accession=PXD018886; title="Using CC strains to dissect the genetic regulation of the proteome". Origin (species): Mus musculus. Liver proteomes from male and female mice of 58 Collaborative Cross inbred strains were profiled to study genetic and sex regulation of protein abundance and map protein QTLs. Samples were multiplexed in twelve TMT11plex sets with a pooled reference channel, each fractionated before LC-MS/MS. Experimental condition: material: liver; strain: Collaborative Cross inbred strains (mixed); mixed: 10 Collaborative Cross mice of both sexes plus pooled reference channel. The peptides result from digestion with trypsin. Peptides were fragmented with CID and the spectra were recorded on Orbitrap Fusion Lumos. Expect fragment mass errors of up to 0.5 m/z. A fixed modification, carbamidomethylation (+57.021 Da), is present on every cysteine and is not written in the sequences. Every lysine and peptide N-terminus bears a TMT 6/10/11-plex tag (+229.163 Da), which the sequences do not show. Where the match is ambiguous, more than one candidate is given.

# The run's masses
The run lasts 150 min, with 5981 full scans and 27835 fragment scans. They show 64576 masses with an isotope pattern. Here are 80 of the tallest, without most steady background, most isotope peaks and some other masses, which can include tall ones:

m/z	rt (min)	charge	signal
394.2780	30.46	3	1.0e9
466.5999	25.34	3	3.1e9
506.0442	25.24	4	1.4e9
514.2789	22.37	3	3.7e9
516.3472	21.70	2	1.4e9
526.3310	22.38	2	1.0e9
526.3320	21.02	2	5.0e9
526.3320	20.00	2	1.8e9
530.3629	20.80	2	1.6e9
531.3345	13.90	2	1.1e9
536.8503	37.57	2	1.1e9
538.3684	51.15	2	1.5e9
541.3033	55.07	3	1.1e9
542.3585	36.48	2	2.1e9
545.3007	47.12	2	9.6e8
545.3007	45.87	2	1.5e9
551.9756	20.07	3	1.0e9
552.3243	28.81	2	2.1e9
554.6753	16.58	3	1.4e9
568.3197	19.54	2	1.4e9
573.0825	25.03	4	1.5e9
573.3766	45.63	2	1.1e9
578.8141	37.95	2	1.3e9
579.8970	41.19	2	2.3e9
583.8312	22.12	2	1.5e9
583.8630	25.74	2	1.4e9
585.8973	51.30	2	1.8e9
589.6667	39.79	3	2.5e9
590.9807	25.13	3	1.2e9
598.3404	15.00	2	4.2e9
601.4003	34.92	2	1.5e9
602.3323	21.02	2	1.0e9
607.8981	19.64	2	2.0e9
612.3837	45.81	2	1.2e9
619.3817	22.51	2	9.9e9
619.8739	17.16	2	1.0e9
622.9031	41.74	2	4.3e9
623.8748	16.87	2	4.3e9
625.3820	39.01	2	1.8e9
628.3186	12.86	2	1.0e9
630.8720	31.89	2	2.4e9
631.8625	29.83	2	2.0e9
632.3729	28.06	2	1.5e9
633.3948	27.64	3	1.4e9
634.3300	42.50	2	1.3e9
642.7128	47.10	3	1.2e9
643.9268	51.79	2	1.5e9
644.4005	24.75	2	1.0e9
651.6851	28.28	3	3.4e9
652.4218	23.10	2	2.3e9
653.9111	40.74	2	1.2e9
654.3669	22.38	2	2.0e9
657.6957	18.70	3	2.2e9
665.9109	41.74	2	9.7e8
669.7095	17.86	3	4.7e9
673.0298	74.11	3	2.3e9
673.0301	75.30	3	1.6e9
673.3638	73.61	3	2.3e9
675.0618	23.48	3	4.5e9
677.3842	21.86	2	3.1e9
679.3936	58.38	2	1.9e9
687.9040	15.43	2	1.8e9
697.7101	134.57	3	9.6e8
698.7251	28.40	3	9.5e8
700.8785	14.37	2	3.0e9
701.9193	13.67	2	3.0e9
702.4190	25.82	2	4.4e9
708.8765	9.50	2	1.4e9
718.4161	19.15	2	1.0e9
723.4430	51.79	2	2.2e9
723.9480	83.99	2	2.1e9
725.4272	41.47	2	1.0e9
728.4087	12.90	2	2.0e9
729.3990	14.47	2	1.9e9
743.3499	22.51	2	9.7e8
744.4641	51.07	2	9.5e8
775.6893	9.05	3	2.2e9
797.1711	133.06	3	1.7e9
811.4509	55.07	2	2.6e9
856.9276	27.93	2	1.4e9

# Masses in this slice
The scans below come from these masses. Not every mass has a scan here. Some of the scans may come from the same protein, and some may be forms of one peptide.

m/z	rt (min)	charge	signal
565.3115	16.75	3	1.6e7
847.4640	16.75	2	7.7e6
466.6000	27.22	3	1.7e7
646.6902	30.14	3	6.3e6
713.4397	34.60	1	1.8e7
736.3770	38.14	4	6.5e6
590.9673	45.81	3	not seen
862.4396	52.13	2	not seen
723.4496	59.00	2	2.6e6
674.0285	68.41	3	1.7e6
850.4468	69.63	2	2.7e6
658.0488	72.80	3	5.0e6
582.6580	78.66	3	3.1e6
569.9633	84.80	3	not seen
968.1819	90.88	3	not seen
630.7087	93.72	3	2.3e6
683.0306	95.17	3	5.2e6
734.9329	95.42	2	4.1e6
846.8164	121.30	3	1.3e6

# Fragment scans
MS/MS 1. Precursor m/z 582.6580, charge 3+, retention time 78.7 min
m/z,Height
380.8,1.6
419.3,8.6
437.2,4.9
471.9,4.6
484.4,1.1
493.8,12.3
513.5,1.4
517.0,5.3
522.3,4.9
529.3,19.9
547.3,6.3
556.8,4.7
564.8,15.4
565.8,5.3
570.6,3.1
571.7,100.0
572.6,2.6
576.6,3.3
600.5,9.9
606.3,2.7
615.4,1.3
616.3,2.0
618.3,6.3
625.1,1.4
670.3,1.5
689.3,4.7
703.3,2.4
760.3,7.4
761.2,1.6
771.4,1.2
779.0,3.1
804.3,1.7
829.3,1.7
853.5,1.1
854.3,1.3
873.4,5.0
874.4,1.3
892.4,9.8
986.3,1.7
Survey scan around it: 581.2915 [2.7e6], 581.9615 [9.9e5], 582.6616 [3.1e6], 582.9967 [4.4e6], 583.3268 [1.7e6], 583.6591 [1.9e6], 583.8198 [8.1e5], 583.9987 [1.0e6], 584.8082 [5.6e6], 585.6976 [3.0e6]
Best hit: ICQELIAAAQPFR (prob. 0.99)
Peak labels: 529.3 [b7(2+)]; 564.8 [b8(2+)]; 493.8 [y9(2+) or b6(2+)]; 600.5 [b9(2+)]; 419.3 [y3]; 547.3 [y4]; 618.3 [y5]; 689.3 [y6]; 576.6 [parent-H2O(3+)]

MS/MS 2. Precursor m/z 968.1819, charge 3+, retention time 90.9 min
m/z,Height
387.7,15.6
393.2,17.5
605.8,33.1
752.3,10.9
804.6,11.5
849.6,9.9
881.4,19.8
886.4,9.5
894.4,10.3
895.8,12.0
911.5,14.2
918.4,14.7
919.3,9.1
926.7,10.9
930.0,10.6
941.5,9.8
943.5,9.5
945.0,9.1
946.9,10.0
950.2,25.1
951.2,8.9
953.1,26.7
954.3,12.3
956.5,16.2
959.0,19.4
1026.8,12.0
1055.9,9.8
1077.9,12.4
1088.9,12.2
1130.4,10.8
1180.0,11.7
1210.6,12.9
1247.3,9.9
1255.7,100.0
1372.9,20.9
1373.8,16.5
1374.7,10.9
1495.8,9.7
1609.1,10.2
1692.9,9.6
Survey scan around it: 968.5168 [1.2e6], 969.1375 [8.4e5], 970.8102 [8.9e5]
Best hit: YPYVEVNSILGIDSAYDQNRK (prob. 0.90)
Peak labels: 1255.7 [y20(2+)]; 605.8 [y8(2+)]; 953.1 [y15-H2O(2+)]; 881.4 [b5]; 393.2 [b1]; 387.7 [y4(2+)]; 1210.6 [y8]; 752.3 [b4]; 1495.8 [y11]; 1692.9 [b13]

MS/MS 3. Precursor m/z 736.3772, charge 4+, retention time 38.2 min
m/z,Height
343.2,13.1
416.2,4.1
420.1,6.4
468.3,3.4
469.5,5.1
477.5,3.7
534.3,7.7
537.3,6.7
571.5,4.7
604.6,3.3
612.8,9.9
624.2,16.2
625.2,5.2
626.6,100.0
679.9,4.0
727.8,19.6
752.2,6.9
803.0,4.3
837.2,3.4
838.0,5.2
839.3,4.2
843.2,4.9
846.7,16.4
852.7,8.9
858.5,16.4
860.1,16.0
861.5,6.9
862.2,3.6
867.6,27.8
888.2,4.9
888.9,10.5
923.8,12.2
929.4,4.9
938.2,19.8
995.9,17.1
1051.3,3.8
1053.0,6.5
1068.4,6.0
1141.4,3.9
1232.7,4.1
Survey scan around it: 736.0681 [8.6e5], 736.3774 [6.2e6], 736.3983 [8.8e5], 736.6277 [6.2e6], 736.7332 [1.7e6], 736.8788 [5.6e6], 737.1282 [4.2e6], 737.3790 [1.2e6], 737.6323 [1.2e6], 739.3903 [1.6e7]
Best hit: ADMFSLKPPGTDGVDNSQSGHPAR (prob. 0.99)
Peak labels: 626.6 [b7(2+)]; 867.6 [b21(3+)]; 938.2 [b14(2+)]; 995.9 [b15(2+)]; 846.7 [y17(2+)]; 624.2 [y6]; 860.1 [b12(2+)]; 343.2 [y3]; 923.8 [b23(3+)]; 888.9 [b13(2+)]; 612.8 [y12(2+)]; 537.3 [y5]; 1053.0 [b16(2+)]; 1068.4 [y10]; 625.2 [y6 13C]; 839.3 [y8]; 416.2 [b2]; 1051.3 [y10-NH3]

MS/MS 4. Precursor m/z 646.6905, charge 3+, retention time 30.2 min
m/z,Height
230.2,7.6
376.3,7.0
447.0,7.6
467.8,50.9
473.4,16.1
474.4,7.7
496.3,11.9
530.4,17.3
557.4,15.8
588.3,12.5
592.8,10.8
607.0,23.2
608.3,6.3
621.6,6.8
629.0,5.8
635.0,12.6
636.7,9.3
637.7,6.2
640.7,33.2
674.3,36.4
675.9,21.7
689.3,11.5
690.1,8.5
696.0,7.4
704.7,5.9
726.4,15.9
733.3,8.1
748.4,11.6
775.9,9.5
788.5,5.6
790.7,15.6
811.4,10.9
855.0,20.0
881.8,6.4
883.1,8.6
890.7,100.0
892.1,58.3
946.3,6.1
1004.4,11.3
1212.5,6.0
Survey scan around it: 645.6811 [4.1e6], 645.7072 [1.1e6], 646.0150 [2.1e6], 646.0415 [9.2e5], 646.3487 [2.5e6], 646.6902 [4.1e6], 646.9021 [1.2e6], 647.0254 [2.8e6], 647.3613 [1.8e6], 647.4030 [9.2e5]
Best hit: unidentified

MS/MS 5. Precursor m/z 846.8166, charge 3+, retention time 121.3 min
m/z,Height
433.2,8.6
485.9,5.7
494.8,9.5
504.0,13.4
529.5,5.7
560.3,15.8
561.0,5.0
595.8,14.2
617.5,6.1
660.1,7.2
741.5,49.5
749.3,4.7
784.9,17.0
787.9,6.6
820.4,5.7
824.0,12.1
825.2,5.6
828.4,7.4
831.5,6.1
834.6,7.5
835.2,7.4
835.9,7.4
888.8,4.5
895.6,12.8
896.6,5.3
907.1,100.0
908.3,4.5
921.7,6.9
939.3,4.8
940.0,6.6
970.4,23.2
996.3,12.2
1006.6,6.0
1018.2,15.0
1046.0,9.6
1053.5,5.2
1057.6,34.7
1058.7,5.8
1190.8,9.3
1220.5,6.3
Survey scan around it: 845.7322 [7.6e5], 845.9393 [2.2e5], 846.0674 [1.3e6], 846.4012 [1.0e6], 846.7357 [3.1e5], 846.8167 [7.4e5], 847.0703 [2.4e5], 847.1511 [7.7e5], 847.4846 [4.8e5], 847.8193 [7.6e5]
Best hit: VYGSLASVLAQYSPQQLAGK (prob. 0.99)
Peak labels: 907.1 [b7]; 741.5 [b12(2+)]; 1057.6 [y8]; 970.4 [y7]; 784.9 [b13(2+)]; 560.3 [b9(2+)]; 1018.2 [b17(2+)]; 595.8 [b10(2+)]; 504.0 [y3]; 895.6 [y15(2+)]; 433.2 [y2]; 1220.5 [y9]; 1006.6 [b8]; 1058.7 [y8 13C]; 820.4 [b6]; 485.9 [y7(2+)]; 1053.5 [b18(2+)]; 749.3 [b5]; 908.3 [b7 13C]

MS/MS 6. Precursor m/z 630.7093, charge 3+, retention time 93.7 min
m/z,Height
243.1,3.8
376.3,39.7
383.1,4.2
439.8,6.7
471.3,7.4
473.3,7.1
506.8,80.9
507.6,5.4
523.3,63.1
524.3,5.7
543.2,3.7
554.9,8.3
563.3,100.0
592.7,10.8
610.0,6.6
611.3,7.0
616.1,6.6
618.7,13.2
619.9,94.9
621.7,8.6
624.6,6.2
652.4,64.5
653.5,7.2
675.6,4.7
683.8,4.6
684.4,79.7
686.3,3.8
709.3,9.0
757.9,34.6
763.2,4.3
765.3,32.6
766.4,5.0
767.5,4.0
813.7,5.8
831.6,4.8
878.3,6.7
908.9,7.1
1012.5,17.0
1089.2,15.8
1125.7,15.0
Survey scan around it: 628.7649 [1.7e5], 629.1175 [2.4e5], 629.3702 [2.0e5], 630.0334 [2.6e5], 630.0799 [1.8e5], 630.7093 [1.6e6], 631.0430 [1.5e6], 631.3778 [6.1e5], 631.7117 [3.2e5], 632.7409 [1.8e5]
Best hit: ELLQNNALLEFK (prob. 0.99)
Peak labels: 563.3 [b8(2+)]; 619.9 [b9(2+)]; 506.8 [b7(2+)]; 684.4 [b10(2+)]; 652.4 [y3]; 523.3 [y2]; 376.3 [y1]; 757.9 [b11(2+)]; 765.3 [y4]; 1012.5 [b7]; 1125.7 [b8]; 471.3 [b6(2+)]; 878.3 [y5]; 439.8 [y5(2+)]; 524.3 [y2 13C]; 383.1 [y4(2+)]

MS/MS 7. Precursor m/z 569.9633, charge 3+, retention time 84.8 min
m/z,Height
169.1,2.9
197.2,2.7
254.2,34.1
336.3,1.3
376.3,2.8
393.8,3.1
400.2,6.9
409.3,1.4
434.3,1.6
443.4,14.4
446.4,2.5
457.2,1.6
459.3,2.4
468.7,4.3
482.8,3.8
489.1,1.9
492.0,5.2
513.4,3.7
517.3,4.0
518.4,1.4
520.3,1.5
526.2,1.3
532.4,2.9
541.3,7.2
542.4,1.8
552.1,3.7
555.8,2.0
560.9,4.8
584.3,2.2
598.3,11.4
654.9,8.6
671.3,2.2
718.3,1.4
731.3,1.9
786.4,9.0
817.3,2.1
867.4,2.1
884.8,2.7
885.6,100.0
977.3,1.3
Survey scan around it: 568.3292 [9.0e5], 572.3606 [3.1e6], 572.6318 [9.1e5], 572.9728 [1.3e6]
Best hit: IDEMVCFALPQR (prob. 0.90)
Peak labels: 598.3 [b8(2+)]; 654.9 [b9(2+)]; 400.2 [y3]; 513.4 [y4]; 446.4 [y7(2+)]; 584.3 [y5]; 817.3 [b5]

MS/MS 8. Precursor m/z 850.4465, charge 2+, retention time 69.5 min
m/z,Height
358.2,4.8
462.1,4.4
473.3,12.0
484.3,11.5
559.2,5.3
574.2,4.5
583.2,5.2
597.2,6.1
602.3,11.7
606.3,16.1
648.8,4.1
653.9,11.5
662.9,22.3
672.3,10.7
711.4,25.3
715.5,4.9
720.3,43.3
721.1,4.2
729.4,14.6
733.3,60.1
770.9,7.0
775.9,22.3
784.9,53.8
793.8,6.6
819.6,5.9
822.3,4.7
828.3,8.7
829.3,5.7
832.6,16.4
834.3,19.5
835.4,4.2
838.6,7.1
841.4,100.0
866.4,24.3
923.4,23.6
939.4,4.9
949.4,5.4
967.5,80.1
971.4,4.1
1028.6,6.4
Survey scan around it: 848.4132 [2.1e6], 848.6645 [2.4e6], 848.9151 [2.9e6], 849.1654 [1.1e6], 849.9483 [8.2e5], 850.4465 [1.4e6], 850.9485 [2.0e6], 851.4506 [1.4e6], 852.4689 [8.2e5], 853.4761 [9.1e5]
Best hit: ASGNLGHTPFLDEL (prob. 0.99)
Peak labels: 841.4 [parent-H2O(2+)]; 967.5 [b8]; 733.3 [y6]; 784.9 [b13(2+)]; 720.3 [b12(2+)]; 711.4 [b6-H2O]; 866.4 [b7]; 662.9 [b11(2+)]; 834.3 [y7]; 606.3 [b10(2+)]; 729.4 [b6]; 484.3 [b8(2+)]; 672.3 [b5]; 1028.6 [y9]; 949.4 [b8-H2O]; 559.2 [b4]; 358.2 [y3-H2O]; 835.4 [y7 13C]; 971.4 [y8]

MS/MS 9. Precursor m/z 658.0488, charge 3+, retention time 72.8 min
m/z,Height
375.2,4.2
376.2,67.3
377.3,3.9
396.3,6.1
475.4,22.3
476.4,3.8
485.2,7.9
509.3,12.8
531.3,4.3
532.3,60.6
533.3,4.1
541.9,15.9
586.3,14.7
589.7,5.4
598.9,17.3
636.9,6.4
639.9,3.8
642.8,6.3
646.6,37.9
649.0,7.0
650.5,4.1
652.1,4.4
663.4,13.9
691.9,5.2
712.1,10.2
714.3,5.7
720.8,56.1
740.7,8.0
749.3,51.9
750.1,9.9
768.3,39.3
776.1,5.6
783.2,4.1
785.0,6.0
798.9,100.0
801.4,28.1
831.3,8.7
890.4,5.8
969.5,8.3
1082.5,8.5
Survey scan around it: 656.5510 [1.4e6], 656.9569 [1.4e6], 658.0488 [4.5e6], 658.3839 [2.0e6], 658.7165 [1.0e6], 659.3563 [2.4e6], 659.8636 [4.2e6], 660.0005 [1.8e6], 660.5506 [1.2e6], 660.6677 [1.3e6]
Best hit: GGLEAGSPAINLMGVK (prob. 0.99)
Peak labels: 798.9 [b15(2+)]; 376.2 [y1]; 532.3 [y3]; 720.8 [b13(2+)]; 749.3 [b14(2+)]; 646.6 [b12-H2O(2+)]; 801.4 [b7]; 475.4 [y2]; 598.9 [b11(2+)]; 541.9 [b10(2+)]; 586.3 [b4 or y9(2+)]; 663.4 [y4]; 1082.5 [b10]; 969.5 [b9]; 485.2 [b9(2+)]; 890.4 [y6]; 714.3 [b6]; 533.3 [y3 13C]; 377.3 [y1 13C]

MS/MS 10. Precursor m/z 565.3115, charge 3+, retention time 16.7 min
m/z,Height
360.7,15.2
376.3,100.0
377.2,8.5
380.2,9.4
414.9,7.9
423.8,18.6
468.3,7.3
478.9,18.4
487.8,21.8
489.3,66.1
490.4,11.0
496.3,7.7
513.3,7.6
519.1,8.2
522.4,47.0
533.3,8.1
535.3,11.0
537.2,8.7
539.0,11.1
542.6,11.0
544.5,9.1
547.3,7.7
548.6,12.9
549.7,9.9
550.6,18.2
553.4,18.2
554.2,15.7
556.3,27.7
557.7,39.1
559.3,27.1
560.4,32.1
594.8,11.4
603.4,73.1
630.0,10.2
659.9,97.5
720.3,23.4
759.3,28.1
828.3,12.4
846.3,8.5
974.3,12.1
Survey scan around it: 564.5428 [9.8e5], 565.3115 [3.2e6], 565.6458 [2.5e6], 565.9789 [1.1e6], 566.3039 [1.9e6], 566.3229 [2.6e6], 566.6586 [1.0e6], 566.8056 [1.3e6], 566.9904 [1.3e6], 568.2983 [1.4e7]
Best hit: LSEAESQCALK (prob. 0.99)
Peak labels: 376.3 [y1]; 659.9 [b10(2+)]; 603.4 [b9(2+)]; 489.3 [y2]; 560.4 [y3]; 759.3 [b5]; 720.3 [y4]; 487.8 [b7(2+)]; 423.8 [b6(2+)]; 478.9 [b7-H2O(2+)]; 360.7 [y4(2+)]; 974.3 [b7]; 490.4 [y2 13C]; 380.2 [b5(2+)]; 377.2 [y1 13C]; 846.3 [b6]; 533.3 [y7(2+)]; 414.9 [b6-H2O(2+)]; 468.3 [y6(2+)]

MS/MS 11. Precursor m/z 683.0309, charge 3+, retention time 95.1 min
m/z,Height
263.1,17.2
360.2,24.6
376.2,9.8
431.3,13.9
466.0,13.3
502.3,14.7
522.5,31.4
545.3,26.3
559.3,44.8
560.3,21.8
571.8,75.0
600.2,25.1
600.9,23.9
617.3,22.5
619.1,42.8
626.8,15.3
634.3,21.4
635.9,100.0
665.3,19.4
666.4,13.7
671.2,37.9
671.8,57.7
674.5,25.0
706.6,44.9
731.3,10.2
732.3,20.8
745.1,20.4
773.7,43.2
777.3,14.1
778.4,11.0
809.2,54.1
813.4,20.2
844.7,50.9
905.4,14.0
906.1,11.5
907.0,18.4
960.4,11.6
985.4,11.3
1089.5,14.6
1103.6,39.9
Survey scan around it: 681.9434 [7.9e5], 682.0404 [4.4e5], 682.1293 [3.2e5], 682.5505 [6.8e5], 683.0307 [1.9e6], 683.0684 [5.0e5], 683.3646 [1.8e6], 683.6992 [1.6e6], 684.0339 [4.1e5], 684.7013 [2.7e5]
Best hit: EN[Deamidated]TLNQLVGAAFGAAGQR (prob. 0.40) or ENTLN[Deamidated]QLVGAAFGAAGQR (prob. 0.30) or ENTLNQ[Deamidated]LVGAAFGAAGQR (prob. 0.15)
Peak labels, taking the likeliest candidate: 635.9 [b10(2+)]; 671.8 [b11(2+)]; 809.2 [b14(2+)]; 844.7 [b15(2+)]; 706.6 [y7]; 559.3 [y6]; 773.7 [b13(2+)]; 522.5 [b7(2+)]; 600.2 [b9(2+)]; 360.2 [y3]; 560.3 [y6 13C]; 745.1 [b12(2+)]; 626.8 [b10-H2O(2+)]; 502.3 [y5]; 777.3 [y8]; 905.4 [y10]; 431.3 [y4]; 466.0 [b6(2+)]

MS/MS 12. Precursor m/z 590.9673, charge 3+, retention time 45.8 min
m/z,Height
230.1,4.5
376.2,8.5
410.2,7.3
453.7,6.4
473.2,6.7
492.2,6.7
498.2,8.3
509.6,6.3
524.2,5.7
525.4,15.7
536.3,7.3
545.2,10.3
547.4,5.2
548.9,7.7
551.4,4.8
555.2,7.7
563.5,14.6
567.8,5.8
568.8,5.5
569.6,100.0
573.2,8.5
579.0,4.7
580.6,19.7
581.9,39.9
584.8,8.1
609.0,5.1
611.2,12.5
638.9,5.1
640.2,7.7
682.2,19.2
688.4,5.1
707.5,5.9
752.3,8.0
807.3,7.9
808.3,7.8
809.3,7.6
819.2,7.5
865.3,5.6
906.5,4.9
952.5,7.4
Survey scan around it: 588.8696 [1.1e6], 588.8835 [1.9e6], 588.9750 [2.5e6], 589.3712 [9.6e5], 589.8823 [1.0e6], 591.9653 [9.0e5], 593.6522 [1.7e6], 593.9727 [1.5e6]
Best hit: M[Oxidation]DFILSHALYCR (prob. 0.99)
Peak labels: 580.6 [b8(2+)]; 682.2 [y5]; 611.2 [y4]; 545.2 [b7(2+)]; 498.2 [y3]; 584.8 [parent-H2O(3+)]; 752.3 [b4]; 640.2 [y10(2+)]; 819.2 [y6]; 952.5 [b6]; 410.2 [y6(2+)]; 492.2 [b2]; 453.7 [y7(2+)]; 865.3 [b5]; 906.5 [y7]

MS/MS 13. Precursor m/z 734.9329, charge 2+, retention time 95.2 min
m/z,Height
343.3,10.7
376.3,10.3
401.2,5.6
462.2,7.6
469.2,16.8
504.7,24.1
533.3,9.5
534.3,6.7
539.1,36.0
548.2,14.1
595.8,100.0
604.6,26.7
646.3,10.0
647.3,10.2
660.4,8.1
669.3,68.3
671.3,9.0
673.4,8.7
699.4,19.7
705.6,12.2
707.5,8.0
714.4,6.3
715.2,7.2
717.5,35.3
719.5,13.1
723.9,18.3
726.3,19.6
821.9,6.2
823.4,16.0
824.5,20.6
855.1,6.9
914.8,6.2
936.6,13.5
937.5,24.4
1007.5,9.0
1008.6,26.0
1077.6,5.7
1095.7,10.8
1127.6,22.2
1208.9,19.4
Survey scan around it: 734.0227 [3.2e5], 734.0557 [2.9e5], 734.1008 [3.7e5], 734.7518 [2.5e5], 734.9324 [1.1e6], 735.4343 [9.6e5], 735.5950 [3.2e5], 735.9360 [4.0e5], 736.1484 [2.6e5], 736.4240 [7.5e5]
Best hit: LPNGLVIASLEN (prob. 0.85)
Peak labels: 823.4 [b6]; 936.6 [b7]; 343.3 [b1]; 646.3 [y6]; 533.3 [y5]; 1007.5 [b8]; 707.5 [b5-NH3]; 462.2 [y4]; 1077.6 [b9-NH3]

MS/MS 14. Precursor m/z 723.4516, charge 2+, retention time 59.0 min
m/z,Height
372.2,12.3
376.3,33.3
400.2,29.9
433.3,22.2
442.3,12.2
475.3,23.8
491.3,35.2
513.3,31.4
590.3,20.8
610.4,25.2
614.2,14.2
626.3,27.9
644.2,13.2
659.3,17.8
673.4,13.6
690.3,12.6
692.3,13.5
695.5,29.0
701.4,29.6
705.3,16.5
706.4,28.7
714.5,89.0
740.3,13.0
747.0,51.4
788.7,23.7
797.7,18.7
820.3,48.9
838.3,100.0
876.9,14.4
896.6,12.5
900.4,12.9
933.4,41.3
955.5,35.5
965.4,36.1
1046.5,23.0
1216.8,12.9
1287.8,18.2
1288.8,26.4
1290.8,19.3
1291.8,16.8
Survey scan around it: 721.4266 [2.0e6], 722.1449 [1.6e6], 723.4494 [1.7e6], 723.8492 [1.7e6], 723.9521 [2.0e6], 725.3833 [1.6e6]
Best hit: GLILNCLGK (prob. 0.99)
Peak labels: 714.5 [parent-H2O(2+)]; 820.3 [y5]; 933.4 [y6]; 376.3 [y1]; 513.3 [b3]; 400.2 [b2]; 706.4 [y4]; 626.3 [b4]; 1046.5 [y7]; 433.3 [y2]; 740.3 [b5]; 900.4 [b6]; 372.2 [a2]

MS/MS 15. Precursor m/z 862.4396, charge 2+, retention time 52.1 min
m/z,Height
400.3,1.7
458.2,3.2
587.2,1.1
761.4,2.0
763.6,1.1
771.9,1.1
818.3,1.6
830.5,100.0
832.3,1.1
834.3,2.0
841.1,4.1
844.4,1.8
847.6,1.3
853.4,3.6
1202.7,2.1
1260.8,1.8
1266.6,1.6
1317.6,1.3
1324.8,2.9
Best hit: IDEM[Oxidation]VCFALPQR (prob. 0.90)
Peak labels: 853.4 [parent-H2O(2+)]; 458.2 [b2]; 1324.8 [b9]; 400.3 [y3]

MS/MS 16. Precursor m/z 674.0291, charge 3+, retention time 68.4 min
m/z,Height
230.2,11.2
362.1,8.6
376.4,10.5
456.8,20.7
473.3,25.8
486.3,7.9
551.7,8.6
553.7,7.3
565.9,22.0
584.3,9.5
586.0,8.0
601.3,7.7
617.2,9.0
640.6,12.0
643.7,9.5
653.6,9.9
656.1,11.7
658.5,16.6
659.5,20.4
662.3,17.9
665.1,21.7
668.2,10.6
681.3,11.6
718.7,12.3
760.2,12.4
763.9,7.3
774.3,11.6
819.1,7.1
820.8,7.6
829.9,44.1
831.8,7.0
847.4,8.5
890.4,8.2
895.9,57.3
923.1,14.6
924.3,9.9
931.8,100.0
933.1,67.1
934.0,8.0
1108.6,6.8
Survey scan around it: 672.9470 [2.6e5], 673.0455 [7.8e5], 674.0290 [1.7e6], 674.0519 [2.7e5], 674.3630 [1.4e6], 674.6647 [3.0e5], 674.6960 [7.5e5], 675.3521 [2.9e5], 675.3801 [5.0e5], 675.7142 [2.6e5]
Best hit: unassigned

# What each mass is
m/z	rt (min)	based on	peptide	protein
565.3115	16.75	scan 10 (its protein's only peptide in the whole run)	LSEAESQCALK	Evi5 (rests on one peptide)
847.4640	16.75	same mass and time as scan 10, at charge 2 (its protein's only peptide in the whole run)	LSEAESQCALK	Evi5 (rests on one peptide)
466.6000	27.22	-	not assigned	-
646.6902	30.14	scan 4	not assigned	-
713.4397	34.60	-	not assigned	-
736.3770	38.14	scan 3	ADMFSLKPPGTDGVDNSQSGHPAR	Tars2
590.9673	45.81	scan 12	M[Oxidation]DFILSHALYCR	Uggt1
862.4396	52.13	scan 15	IDEM[Oxidation]VCFALPQR	Atad3a
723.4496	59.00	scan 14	GLILNCLGK	Naa16
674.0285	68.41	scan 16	not assigned	-
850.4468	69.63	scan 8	ASGNLGHTPFLDEL	Uqcrc2
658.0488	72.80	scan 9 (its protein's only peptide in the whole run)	GGLEAGSPAINLMGVK	Parp9 (or a close relative) (rests on one peptide)
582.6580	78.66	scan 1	ICQELIAAAQPFR	Tars2
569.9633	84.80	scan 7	IDEMVCFALPQR	Atad3a
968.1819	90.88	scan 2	YPYVEVNSILGIDSAYDQNRK	Uggt1
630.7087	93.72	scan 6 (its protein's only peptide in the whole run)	ELLQNNALLEFK	Gpsm2 (rests on one peptide)
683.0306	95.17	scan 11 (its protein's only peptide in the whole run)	EN[Deamidated]TLNQLVGAAFGAAGQR (site uncertain)	Aldh6a1 (rests on one peptide)
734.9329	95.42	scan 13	LPNGLVIASLEN	Uqcrc2
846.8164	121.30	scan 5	VYGSLASVLAQYSPQQLAGK	Hmgcs1

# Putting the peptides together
- Scans 1 and 3: 2 peptides of Threonine--tRNA ligase, mitochondrial (Tars2, Q3UQ84). These scans cover residues 189-201 and 378-401 of its 723 residues.
- Scans 2 and 12: 2 peptides of UDP-glucose:glycoprotein glucosyltransferase 1 (Uggt1, Q6P5E4). These scans cover residues 597-617 and 870-881 of its 1551 residues.
- Scans 8 and 13: 2 peptides of Cytochrome b-c1 complex subunit 2, mitochondrial (Uqcrc2, Q9DB77). These scans cover residues 43-54 and 440-453 of its 453 residues.